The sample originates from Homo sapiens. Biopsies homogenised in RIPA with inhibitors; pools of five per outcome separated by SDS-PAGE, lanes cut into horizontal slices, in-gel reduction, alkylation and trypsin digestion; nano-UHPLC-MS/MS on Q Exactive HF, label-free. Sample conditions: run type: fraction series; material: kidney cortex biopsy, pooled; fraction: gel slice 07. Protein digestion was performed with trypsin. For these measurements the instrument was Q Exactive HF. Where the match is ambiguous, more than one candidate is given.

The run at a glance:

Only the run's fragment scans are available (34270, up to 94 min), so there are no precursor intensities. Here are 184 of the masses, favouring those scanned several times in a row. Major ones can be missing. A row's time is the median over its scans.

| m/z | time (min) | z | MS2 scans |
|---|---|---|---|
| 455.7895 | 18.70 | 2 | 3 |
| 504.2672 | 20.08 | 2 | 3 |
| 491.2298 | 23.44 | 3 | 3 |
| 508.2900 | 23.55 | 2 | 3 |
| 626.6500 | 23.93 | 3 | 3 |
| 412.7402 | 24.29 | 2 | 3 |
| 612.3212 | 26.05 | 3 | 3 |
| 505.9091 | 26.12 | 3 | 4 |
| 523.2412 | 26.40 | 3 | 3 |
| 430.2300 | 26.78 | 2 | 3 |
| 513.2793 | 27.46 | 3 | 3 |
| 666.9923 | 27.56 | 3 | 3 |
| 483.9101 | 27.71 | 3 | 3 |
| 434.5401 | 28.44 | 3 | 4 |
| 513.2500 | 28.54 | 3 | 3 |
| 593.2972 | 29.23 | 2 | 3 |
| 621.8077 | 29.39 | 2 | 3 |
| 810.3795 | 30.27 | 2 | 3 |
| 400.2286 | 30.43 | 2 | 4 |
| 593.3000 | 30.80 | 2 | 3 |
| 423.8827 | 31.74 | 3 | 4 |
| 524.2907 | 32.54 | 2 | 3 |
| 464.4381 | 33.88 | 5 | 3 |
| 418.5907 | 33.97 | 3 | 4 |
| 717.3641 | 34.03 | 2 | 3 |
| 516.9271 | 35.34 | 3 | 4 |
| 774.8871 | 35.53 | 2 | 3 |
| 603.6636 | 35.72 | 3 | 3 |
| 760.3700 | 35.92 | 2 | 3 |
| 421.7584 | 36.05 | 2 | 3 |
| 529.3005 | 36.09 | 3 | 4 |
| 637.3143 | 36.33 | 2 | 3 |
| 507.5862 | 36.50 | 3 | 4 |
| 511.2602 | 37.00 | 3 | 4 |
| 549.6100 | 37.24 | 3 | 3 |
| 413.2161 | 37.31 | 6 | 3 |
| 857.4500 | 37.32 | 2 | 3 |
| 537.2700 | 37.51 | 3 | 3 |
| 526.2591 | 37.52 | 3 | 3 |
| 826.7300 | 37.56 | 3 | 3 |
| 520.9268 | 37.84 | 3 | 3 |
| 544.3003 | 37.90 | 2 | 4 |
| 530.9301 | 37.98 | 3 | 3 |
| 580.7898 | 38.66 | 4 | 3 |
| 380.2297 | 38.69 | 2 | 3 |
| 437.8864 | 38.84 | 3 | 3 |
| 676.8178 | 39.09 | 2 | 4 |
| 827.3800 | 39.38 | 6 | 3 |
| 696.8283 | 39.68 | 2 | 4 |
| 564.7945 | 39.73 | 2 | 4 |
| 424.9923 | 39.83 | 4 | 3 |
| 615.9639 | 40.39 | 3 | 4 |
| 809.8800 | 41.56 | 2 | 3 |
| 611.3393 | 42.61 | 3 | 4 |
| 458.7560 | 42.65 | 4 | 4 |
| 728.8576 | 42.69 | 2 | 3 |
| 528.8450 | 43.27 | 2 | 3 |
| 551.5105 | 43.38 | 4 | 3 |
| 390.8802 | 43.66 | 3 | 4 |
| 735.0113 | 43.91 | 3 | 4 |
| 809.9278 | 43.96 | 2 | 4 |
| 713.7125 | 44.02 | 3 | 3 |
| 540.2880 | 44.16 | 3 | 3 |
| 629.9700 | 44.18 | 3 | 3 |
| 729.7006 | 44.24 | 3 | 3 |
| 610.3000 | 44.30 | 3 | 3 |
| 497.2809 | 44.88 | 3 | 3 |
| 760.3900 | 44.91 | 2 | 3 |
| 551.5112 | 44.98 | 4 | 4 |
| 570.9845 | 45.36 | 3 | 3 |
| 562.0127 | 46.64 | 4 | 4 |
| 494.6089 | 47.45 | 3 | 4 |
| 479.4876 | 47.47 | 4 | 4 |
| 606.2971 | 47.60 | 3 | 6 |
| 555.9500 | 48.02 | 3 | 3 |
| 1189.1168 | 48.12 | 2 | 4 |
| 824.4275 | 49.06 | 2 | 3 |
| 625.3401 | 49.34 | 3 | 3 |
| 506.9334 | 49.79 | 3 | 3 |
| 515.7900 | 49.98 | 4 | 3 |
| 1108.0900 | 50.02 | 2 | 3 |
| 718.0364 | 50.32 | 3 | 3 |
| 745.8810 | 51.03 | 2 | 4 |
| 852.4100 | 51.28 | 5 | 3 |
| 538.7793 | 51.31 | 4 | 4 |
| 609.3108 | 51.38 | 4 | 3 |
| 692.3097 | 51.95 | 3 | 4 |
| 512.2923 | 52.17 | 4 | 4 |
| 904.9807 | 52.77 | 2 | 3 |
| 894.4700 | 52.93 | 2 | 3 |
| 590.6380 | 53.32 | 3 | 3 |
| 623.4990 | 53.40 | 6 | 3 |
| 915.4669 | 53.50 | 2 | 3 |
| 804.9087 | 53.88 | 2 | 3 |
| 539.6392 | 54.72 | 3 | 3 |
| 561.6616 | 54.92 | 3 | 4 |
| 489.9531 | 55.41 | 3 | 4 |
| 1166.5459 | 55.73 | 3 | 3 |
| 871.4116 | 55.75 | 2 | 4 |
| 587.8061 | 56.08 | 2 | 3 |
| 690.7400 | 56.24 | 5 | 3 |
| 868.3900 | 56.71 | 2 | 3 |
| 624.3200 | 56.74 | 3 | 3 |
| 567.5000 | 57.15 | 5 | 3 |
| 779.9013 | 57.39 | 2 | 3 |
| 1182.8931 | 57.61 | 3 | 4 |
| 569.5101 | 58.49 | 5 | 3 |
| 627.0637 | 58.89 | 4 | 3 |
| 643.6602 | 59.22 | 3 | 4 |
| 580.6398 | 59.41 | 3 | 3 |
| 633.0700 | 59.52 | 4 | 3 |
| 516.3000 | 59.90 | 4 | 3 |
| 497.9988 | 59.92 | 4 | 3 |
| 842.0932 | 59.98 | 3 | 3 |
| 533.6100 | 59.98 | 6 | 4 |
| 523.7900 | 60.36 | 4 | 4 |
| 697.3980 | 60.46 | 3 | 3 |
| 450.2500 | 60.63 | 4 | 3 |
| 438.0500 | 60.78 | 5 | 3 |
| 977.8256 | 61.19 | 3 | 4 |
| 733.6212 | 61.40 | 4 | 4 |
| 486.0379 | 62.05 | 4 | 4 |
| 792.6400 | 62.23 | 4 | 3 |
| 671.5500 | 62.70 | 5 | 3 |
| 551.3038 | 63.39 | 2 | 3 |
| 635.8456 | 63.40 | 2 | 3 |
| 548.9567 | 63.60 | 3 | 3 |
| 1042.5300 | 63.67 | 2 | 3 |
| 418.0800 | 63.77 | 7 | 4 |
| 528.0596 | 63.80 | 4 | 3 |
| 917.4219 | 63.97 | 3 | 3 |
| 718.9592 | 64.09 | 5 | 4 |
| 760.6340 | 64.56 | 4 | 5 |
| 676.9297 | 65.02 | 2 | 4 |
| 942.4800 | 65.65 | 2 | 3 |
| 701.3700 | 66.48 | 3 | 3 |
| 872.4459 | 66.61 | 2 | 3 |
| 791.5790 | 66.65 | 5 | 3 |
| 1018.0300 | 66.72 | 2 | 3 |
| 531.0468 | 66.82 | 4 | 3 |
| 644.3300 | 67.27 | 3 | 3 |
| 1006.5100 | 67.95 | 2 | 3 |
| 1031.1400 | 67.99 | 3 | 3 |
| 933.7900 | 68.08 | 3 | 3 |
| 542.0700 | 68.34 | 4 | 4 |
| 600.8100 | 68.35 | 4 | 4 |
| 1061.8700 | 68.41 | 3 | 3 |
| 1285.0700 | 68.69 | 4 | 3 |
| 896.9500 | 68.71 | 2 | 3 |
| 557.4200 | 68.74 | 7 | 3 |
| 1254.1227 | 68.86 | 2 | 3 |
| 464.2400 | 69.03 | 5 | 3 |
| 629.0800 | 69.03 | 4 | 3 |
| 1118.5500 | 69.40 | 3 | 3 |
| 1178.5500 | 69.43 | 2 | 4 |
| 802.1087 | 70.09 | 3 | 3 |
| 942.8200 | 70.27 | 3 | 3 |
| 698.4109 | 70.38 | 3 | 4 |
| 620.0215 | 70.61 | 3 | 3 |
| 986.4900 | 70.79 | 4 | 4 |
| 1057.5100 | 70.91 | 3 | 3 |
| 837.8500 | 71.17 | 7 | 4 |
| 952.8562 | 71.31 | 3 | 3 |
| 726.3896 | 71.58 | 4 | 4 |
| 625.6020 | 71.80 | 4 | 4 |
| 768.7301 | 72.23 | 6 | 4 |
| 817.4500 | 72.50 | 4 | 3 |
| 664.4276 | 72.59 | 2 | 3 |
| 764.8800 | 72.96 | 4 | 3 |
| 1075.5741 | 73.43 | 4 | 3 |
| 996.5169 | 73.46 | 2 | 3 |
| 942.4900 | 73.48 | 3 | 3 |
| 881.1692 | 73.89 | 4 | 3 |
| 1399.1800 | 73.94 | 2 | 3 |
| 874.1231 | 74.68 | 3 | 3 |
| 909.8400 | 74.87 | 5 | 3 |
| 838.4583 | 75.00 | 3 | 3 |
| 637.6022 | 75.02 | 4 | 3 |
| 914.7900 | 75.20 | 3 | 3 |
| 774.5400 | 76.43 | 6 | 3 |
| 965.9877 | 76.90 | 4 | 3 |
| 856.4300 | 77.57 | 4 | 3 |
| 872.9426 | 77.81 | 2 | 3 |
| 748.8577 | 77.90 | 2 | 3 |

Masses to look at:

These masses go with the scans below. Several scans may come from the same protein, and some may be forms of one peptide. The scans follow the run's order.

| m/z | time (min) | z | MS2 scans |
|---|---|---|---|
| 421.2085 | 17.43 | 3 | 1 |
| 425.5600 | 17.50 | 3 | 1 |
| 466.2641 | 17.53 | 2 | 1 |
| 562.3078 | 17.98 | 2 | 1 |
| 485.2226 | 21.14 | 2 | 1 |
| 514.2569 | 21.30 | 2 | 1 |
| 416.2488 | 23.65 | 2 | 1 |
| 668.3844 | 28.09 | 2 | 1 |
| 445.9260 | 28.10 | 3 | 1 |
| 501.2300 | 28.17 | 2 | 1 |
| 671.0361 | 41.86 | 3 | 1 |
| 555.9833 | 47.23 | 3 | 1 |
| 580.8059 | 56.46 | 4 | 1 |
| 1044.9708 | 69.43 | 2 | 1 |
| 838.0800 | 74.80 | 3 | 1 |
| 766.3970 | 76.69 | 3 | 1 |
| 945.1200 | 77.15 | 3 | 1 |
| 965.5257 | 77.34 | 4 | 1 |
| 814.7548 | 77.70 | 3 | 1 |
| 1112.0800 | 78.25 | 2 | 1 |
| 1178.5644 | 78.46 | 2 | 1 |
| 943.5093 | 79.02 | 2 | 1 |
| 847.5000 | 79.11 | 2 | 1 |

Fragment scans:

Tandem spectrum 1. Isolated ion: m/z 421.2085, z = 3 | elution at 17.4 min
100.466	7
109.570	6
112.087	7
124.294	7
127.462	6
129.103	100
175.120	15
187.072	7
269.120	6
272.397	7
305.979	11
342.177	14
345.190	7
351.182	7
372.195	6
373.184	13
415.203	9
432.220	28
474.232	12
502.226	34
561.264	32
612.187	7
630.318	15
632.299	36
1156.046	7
ID: RESEKAEQER (high)
Source protein: Isoform 2 of Epidermal growth factor receptor substrate 15-like 1 (EPS15L1, Q9UBC2-2)
Fragment assignments: R-NH3 immonium 112.087; y1 175.120; b2-NH3 269.120; b6-H2O++ 342.177; a3 345.190; b6++ 351.182; b3 373.184; parent-H2O+++ 415.203; y3 432.220; a4 474.232; b4 502.226; y4 561.264; b5 630.318; y5 632.299

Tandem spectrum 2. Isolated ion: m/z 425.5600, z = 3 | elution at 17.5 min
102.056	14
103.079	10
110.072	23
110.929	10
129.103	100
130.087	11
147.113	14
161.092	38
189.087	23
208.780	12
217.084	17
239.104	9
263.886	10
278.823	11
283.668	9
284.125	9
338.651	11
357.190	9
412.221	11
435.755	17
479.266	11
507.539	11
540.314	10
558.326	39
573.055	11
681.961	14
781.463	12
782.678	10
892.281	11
ID: TSESPSKPGEKK (fairly high)
Source protein: Isoform 5 of Calpastatin (CAST, P20810-5)
Fragment assignments: E immonium 102.056; y1-H2O 129.103; y1-NH3 130.087; y1 147.113; a2 161.092; b2 189.087; internal PGE 284.125; internal KPGE 412.221; y8++ 435.755; y5-H2O 540.314; y5 558.326

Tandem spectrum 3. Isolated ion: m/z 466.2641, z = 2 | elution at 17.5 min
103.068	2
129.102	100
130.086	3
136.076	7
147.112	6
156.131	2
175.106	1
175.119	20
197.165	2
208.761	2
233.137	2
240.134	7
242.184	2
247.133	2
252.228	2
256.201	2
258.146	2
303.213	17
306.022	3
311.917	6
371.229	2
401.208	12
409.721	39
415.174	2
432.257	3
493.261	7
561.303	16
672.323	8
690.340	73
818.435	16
ID: LKEEEKR (low) or IKEEEKR (low)
Source protein: Caldesmon (CALD1, Q05682) (or a close relative)
Fragment assignments, taking the likeliest candidate: y1 175.119; internal KE-H2O 240.134; b2 242.184; internal KE 258.146; y2 303.213; b3 371.229; y6-NH3++ 401.208; y6++ 409.721; y3 432.257; y4 561.303; y5-H2O 672.323; y5 690.340; y6 818.435

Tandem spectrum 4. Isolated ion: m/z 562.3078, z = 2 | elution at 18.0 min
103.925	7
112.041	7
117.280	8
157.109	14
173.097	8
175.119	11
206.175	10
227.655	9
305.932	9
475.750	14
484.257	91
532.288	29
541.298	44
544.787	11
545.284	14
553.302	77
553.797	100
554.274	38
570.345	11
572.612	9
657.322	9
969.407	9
ID: RPQGDRAPAR (fairly high)
Source protein: Dystroglycan 1 (DAG1, Q14118)
Fragment assignments: y1-H2O 157.109; y1 175.119; y9-NH3++ 475.750; y9++ 484.257; parent-H2O++ 553.302; parent-NH3++ 553.797; b5 554.274; y5 570.345

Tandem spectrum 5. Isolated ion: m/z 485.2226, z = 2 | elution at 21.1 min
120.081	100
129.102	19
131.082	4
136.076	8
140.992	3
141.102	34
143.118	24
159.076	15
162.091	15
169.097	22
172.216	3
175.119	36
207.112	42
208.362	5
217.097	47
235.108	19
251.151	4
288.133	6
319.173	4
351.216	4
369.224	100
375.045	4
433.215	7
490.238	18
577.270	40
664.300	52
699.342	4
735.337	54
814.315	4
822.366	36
ID: FSASSGGGGSR (high)
Source protein: Eukaryotic translation initiation factor 4 gamma 2 (EIF4G2, P78344)
Fragment assignments: F immonium 120.081; internal SA-CO 131.082; internal SA 159.076; y1 175.119; a2 207.112; b2-H2O 217.097; b2 235.108; b3-H2O 288.133; y3 319.173; y5 433.215; y6 490.238; y7 577.270; y8 664.300; y9 735.337; y10 822.366

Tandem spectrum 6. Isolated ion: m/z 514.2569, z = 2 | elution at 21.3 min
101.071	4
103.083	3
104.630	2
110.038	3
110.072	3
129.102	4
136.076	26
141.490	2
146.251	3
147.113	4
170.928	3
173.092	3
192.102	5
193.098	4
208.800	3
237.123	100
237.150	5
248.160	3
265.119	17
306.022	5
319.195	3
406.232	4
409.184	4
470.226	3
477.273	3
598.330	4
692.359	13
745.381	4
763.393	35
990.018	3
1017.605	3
ID: TYAGGTASATK (high)
Source protein: Isoform 5 of Calpastatin (CAST, P20810-5)
Fragment assignments: y1-H2O 129.102; Y immonium 136.076; y1 147.113; internal TA 173.092; a2 237.123; y2 248.160; b2 265.119; y3 319.195; y4 406.232; y5 477.273; y8 692.359; y9-H2O 745.381; y9 763.393

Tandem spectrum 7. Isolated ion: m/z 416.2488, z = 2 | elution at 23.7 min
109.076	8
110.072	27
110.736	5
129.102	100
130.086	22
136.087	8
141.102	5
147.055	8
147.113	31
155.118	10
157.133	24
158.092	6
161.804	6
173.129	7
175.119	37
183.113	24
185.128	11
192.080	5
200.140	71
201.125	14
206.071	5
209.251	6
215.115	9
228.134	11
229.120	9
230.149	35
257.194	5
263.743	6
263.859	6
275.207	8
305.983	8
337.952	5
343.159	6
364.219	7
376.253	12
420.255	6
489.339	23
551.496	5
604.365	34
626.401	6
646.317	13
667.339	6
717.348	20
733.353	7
ID: NLDITKK (high)
Source protein: Rho guanine nucleotide exchange factor 1 (ARHGEF1, Q92888)
Fragment assignments: y1-H2O 129.102; y1-NH3 130.086; y1 147.113; a2 200.140; b2 228.134; y2 275.207; b3 343.159; y3 376.253; y4 489.339; y5 604.365

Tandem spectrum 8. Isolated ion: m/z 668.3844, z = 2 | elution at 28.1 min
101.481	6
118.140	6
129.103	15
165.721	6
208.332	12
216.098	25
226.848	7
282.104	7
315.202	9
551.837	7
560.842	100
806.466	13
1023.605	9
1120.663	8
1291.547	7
ID: TNPPLIQEKPAK (fairly high)
Source protein: Eukaryotic translation initiation factor 4 gamma 2 (EIF4G2, P78344)
Fragment assignments: y1-H2O 129.103; b2 216.098; y3 315.202; y10-H2O++ 551.837; y10++ 560.842; y9 1023.605; y10 1120.663

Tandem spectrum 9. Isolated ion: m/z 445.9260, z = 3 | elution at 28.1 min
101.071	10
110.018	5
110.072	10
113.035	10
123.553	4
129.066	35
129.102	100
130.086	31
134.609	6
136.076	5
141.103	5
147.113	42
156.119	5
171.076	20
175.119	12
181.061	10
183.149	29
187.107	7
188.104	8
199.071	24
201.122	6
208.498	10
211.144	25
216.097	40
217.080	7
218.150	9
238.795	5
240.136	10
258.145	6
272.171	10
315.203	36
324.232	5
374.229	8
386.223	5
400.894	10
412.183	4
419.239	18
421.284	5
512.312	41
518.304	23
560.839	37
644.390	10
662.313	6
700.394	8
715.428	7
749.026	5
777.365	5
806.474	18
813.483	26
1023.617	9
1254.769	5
Same neutral mass as scan 8, in a different charge state and at about the same time. Shared peaks include scan 8's b2, y3, y9 and y10++.
ID: TNPPLIQEKPAK (high)
Source protein: Eukaryotic translation initiation factor 4 gamma 2 (EIF4G2, P78344)
Fragment assignments: Q immonium 101.071; y1-H2O 129.102; y1-NH3 130.086; y1 147.113; a2 188.104; b2-NH3 199.071; y2-NH3 201.122; b2 216.097; y2 218.150; y3 315.203; y10+++ 374.229; y9++ 512.312; y10++ 560.839; y6 700.394; y7 813.483; y9 1023.617

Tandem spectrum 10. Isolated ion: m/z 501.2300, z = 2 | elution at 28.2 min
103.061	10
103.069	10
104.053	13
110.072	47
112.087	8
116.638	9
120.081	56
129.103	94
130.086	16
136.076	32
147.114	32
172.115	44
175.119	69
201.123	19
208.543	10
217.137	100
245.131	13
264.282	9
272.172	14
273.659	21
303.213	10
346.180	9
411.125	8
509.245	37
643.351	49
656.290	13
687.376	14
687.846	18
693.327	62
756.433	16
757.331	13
ID: MITM[+15.9949]YGNR (high)
Source protein: Exportin-7 (XPO7, Q9UIA9)
Fragment assignments: M immonium 104.053; R-NH3 immonium 112.087; Y immonium 136.076; y1 175.119; a2 217.137; b2 245.131; b3 346.180; y4 509.245; y6-CH4SO 693.327; y6 757.331

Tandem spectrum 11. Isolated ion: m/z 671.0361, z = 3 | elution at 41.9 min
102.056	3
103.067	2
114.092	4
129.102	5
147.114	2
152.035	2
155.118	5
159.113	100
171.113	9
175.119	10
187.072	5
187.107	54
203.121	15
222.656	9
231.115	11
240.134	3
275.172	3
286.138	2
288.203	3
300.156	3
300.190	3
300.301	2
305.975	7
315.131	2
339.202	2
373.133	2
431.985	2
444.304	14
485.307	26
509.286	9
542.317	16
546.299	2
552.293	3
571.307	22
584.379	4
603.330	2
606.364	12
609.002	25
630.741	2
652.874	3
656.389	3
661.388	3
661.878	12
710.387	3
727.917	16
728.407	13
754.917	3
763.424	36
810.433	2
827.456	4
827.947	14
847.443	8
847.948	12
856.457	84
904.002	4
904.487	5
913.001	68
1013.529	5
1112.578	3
ID: SVLGEADQKGSLVAPDRLR (high)
Source protein: Alanine--tRNA ligase, cytoplasmic (AARS1, P49588)
Fragment assignments: E immonium 102.056; a2 159.113; internal LG 171.113; y1 175.119; internal GE 187.072; b2 187.107; y3++ 222.656; y2 288.203; internal LGE 300.156; b3 300.190; internal ADQ 315.131; b4-H2O 339.202; internal GEAD 373.133; y3 444.304; y10++ 542.317; y16+++ 571.307; y11++ 606.364; y17+++ 609.002; y5 656.389; y12-H2O++ 661.388; y12-NH3++ 661.878; y6-NH3 710.387; y14-NH3++ 754.917; y14++ 763.424; y15++ 827.947; y16-NH3++ 847.948; y16++ 856.457; y17-H2O++ 904.002; y17-NH3++ 904.487; y17++ 913.001
Looks chimeric with: VMVDANEVPIQK [z=2] - y1 147.114; b2 231.115; y2 275.172; y4 485.307; y5 584.379; y7 827.456; y9 1013.529

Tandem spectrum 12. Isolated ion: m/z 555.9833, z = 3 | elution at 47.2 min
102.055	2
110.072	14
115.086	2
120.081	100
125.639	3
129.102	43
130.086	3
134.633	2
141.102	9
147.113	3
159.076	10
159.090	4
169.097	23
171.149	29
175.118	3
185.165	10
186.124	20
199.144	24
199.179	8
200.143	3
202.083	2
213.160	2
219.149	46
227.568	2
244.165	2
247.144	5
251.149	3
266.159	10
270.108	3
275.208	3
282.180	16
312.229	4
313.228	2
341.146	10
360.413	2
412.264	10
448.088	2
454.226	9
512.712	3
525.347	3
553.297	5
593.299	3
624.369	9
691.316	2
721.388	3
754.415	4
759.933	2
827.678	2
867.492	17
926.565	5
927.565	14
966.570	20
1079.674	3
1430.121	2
ID: FVGDPALVLNDIHKK (high)
Source protein: Dystroglycan 1 (DAG1, Q14118)
Fragment assignments: H immonium 110.072; F immonium 120.081; y1-H2O 129.102; y1-NH3 130.086; internal PA-CO 141.102; y1 147.113; internal PA 169.097; internal LV-CO 185.165; internal LV 213.160; a2 219.149; b2 247.144; internal IH 251.149; internal HK 266.159; internal GDP 270.108; y2 275.208; internal PAL 282.180; internal GDPA 341.146; y3 412.264; y4 525.347; y11++ 624.369; y6 754.415; y14++ 759.933; y7 867.492; y8 966.570; y9 1079.674

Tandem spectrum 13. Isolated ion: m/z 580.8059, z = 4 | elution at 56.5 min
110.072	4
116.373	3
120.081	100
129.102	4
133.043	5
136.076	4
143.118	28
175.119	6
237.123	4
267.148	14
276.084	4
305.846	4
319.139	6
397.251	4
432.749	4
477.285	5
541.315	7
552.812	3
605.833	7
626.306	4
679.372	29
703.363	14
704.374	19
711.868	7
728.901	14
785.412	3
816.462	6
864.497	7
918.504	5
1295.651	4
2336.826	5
ID: TIRDAFC[+57.0215]VFEQNQGLPLRR (fairly high)
Source protein: Amine oxidase [copper-containing] 3 (AOC3, Q16853)
Fragment assignments: F immonium 120.081; C(cam) immonium 133.043; y1 175.119; y8++ 477.285; y9++ 541.315; y10++ 605.833; y11++ 679.372; b6 704.374; y12++ 728.901

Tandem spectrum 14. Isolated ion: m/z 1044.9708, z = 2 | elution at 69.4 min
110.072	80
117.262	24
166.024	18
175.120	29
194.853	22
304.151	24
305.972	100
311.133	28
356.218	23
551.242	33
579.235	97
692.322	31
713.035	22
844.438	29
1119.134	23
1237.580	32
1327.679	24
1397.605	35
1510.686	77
ID: [-17.0265]-QQAMHLC[+57.0215]FENLMEGIER (fairly high)
Source protein: Exportin-7 (XPO7, Q9UIA9)
Fragment assignments: H immonium 110.072; y1 175.120; b3 311.133; b5 579.235; b6 692.322; y10 1237.580; y11 1397.605; y12 1510.686

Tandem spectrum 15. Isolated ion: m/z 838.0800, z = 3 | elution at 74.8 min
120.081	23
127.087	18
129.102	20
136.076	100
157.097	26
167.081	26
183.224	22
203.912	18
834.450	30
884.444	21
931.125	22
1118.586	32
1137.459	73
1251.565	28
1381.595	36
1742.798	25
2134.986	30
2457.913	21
ID: GTIPSLSIFTLMIFDEC[+57.0215]HNTSK selected as M+1 (low)
Source protein: Antiviral innate immune response receptor RIG-I (RIGI, O95786), if the peptide is right
Fragment assignments: F immonium 120.081; y1-H2O 129.102; y9 1137.459; y11 1381.595; y14 1742.798

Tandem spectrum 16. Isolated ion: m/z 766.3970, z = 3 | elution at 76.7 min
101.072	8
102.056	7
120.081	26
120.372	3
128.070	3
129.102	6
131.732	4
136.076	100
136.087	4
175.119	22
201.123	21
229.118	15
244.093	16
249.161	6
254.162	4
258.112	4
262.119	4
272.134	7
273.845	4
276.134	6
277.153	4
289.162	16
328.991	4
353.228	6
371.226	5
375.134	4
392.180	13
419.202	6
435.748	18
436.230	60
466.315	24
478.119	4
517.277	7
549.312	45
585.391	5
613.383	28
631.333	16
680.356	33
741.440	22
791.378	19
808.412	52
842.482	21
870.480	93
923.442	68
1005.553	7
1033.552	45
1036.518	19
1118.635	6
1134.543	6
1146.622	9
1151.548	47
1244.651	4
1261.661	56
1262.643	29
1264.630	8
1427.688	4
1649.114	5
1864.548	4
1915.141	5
ID: RPVLFQEYLDIDQMIFNR (high)
Source protein: Amine oxidase [copper-containing] 3 (AOC3, Q16853)
Fragment assignments: Q immonium 101.072; E immonium 102.056; F immonium 120.081; Y immonium 136.076; y1 175.119; internal LD-CO 201.123; internal LD 229.118; internal DQ 244.093; internal YL-CO 249.161; b2 254.162; internal FN 262.119; y2-NH3 272.134; internal FQ 276.134; internal YL 277.153; y2 289.162; b3 353.228; b6++ 371.226; internal DQM 375.134; internal YLD 392.180; y3-NH3 419.202; b7++ 435.748; y3 436.230; b4 466.315; b8++ 517.277; y4 549.312; a5 585.391; b5 613.383; b10++ 631.333; y5 680.356; b6 741.440; y6-NH3 791.378; y6 808.412; b7 870.480; y7 923.442; a8 1005.553; b8 1033.552; y8 1036.518; a9 1118.635; b9 1146.622; y9 1151.548; b10 1261.661; y10 1264.630; y11 1427.688

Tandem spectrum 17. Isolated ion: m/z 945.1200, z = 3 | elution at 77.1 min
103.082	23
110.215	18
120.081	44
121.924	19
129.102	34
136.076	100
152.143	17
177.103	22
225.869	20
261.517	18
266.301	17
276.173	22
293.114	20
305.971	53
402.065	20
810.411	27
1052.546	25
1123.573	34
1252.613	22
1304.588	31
ID: GFLDALDHAGYSGLYEAIESWDFKK selected as M+1 (low)
Source protein: Antiviral innate immune response receptor RIG-I (RIGI, O95786), if the peptide is right
Fragment assignments: F immonium 120.081; y1-H2O 129.102; Y immonium 136.076; a2 177.103; internal YE 293.114; y6 810.411; y8 1052.546; y9 1123.573; y10 1252.613; b13 1304.588

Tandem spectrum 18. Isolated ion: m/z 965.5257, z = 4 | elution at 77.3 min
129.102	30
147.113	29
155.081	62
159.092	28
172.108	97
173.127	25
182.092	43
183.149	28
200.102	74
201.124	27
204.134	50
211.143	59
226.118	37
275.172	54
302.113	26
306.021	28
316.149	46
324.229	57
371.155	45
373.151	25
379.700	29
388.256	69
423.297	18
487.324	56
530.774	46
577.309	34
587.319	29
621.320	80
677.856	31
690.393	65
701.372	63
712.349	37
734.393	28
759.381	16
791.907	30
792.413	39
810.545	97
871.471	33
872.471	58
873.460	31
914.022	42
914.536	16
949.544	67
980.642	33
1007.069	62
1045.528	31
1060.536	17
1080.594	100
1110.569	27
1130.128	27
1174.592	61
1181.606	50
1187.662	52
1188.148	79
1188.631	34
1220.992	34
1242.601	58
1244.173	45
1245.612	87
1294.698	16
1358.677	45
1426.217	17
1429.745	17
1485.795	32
ID: QAPQTIHLPSGEILDVFDAAERYQQAGLPLIVLAGK (fairly high)
Source protein: Cytoplasmic aconitate hydratase (ACO1, P21399)
Fragment assignments: y1-H2O 129.102; y1 147.113; a2 172.108; b2-H2O 182.092; internal LP-CO 183.149; b2 200.102; y2 204.134; internal LP 211.143; internal PQ 226.118; y3 275.172; internal LPL 324.229; internal PSGE 371.155; b7-H2O++ 379.700; y4 388.256; internal PLIV 423.297; y5 487.324; internal PQTIH 577.309; b12-H2O++ 621.320; b13-H2O++ 677.856; internal PQTIHL 690.393; b14-H2O++ 734.393; b7-NH3 759.381; b15-H2O++ 791.907; b15-NH3++ 792.413; y8 810.545; b8-H2O 871.471; b8-NH3 872.471; y17++ 914.022; y18++ 949.544; y10 980.642; y19++ 1007.069; y20++ 1080.594; y21++ 1130.128; b12-NH3 1242.601; y23++ 1244.173; b14 1485.795

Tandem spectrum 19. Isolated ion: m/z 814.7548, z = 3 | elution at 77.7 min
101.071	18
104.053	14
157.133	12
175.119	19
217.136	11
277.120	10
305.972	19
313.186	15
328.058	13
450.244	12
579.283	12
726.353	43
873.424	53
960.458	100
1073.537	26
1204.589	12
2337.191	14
ID: LAQAGNEKLELAMLSFFEQFR (fairly high)
Source protein: Exportin-7 (XPO7, Q9UIA9)
Fragment assignments: Q immonium 101.071; M immonium 104.053; a2 157.133; y1 175.119; internal FE 277.120; b3 313.186; y3 450.244; y4 579.283; y5 726.353; y6 873.424; y7 960.458; y8 1073.537; y9 1204.589

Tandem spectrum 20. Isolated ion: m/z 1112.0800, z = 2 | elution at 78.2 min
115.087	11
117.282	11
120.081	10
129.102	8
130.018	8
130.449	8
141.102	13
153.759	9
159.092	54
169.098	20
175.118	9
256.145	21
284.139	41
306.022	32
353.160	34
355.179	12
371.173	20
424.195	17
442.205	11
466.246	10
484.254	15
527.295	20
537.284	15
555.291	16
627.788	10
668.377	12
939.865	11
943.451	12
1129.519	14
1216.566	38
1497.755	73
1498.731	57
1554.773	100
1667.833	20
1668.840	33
ID: APWSLLGPALSWQFSSYVGR selected as M+1 (fairly high)
Source protein: Signal transducer and activator of transcription 2 (STAT2, P52630)
Fragment assignments: F immonium 120.081; a2 141.102; W immonium 159.092; b2 169.098; y1 175.118; internal PW-CO 256.145; internal PW 284.139; internal PWS-H2O 353.160; b3 355.179; internal PWS 371.173; b4-H2O 424.195; b4 442.205; internal PWSL 484.254; a5 527.295; b5-H2O 537.284; b5 555.291; b6 668.377; y8 943.451; y10 1216.566; y13 1497.755; y14 1554.773; y15 1667.833; y15 13C 1668.840

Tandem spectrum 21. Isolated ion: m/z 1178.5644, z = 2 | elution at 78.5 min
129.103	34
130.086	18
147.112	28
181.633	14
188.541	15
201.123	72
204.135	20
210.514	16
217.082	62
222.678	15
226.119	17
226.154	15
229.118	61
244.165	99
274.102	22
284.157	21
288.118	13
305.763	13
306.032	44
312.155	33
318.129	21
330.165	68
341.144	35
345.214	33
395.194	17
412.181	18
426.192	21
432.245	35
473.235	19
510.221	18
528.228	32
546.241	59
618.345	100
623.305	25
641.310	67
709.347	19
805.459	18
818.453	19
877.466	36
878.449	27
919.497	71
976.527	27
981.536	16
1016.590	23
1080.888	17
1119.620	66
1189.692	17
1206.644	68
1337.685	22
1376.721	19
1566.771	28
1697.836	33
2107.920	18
ID: DLTDTLMDNMSSLTSLSVSTPK (high)
Source protein: SCY1-like protein 2 (SCYL2, Q6P3W7)
Fragment assignments: y1-H2O 129.103; y1-NH3 130.086; y1 147.112; a2 201.123; internal TD 217.082; y2-H2O 226.154; b2 229.118; y2 244.165; b3-H2O 312.155; internal TDT 318.129; b3 330.165; y3 345.214; y4 432.245; b5-H2O 528.228; b5 546.241; y6 618.345; b6-H2O 641.310; y8 818.453; y9 919.497; y11 1119.620; y12 1206.644; y13 1337.685; y15 1566.771; y16 1697.836

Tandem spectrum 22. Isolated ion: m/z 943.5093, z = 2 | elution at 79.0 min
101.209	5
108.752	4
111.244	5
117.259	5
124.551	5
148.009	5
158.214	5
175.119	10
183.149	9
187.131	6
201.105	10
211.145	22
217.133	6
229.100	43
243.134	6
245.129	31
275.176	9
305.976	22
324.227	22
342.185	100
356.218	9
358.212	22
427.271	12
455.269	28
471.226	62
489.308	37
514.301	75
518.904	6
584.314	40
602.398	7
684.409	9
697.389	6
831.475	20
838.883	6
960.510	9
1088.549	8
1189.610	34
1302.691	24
ID: [+26.0157]-MALELLTQEFGIPIER (fairly high)
Source protein: Alanine--tRNA ligase, cytoplasmic (AARS1, P49588)
Fragment assignments: y1 175.119; internal IP-CO 183.149; a2 201.105; internal IP 211.145; b2 229.100; internal LE 243.134; internal IPI 324.227; b3 342.185; internal LEL 356.218; b4 471.226; y4 514.301; b5 584.314; y6 684.409; b6 697.389; y7 831.475; y8 960.510; y10 1189.610; y11 1302.691

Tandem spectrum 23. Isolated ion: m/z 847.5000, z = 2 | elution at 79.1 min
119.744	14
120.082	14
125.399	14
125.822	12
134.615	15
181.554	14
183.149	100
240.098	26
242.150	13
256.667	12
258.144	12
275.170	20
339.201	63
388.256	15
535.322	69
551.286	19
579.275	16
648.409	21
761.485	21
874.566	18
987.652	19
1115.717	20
ID: [-17.0265]-QQEPIQILLIFLQK (high)
Source protein: SCY1-like protein 2 (SCYL2, Q6P3W7)
Fragment assignments: F immonium 120.082; b2 240.098; internal IQ 242.150; y2-NH3 258.144; y2 275.170; internal PIQ 339.201; y3 388.256; y4 535.322; b5 579.275; y5 648.409; y6 761.485; y7 874.566; y8 987.652; y9 1115.717

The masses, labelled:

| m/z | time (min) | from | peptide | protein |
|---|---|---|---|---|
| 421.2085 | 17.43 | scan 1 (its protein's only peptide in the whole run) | RESEKAEQER | EPS15L1 (rests on one peptide) |
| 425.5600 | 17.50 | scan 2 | TSESPSKPGEKK | CAST |
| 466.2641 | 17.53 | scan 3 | LKEEEKR (I or L uncertain) | CALD1 (or a close relative) |
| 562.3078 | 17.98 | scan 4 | RPQGDRAPAR | DAG1 |
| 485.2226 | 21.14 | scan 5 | FSASSGGGGSR | EIF4G2 |
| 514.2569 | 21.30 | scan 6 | TYAGGTASATK | CAST |
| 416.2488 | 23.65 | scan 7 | NLDITKK | ARHGEF1 |
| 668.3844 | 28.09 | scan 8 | TNPPLIQEKPAK | EIF4G2 |
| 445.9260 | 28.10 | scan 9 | TNPPLIQEKPAK | EIF4G2 |
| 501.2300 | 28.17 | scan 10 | MITM[+15.9949]YGNR | XPO7 |
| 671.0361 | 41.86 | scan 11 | SVLGEADQKGSLVAPDRLR | AARS1 |
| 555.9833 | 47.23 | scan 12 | FVGDPALVLNDIHKK | DAG1 |
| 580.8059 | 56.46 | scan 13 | TIRDAFC[+57.0215]VFEQNQGLPLRR | AOC3 |
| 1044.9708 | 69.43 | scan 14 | [-17.0265]-QQAMHLC[+57.0215]FENLMEGIER | XPO7 |
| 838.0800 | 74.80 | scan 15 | GTIPSLSIFTLMIFDEC[+57.0215]HNTSK selected as M+1 (uncertain) | RIGI, if the peptide is right |
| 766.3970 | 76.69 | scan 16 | RPVLFQEYLDIDQMIFNR | AOC3 |
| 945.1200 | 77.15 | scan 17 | GFLDALDHAGYSGLYEAIESWDFKK selected as M+1 (uncertain) | RIGI, if the peptide is right |
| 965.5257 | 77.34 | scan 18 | QAPQTIHLPSGEILDVFDAAERYQQAGLPLIVLAGK | ACO1 |
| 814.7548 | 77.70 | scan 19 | LAQAGNEKLELAMLSFFEQFR | XPO7 |
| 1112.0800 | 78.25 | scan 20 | APWSLLGPALSWQFSSYVGR selected as M+1 | STAT2 |
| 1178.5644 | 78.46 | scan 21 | DLTDTLMDNMSSLTSLSVSTPK | SCYL2 |
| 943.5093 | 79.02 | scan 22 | [+26.0157]-MALELLTQEFGIPIER | AARS1 |
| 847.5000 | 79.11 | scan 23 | [-17.0265]-QQEPIQILLIFLQK | SCYL2 |

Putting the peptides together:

- Scans 2 and 6: 2 peptides of Isoform 5 of Calpastatin (CAST, P20810-5). These scans cover residues 31-42 and 60-70 of its 756 residues.
- Scans 4 and 12: 2 peptides of Dystroglycan 1 (DAG1, Q14118). These scans cover residues 598-607 and 612-626 of its 895 residues.
- Scans 5, 8 and 9: 2 peptides of Eukaryotic translation initiation factor 4 gamma 2 (EIF4G2, P78344). These scans cover residues 13-23 and 521-532 of its 907 residues.
- Scans 10, 14 and 19: 3 peptides of Exportin-7 (XPO7, Q9UIA9). These scans cover residues 538-558, 805-812 and 1032-1048 of its 1087 residues.
- Scans 11 and 22: 2 peptides of Alanine--tRNA ligase, cytoplasmic (AARS1, P49588). These scans cover residues 117-132 and 617-635 of its 968 residues.
- Scans 13 and 16: 2 peptides of Amine oxidase [copper-containing] 3 (AOC3, Q16853). These scans cover residues 169-186 and 424-442 of its 763 residues.
- Scans 21 and 23: 2 peptides of SCY1-like protein 2 (SCYL2, Q6P3W7). These scans cover residues 419-432 and 718-739 of its 929 residues.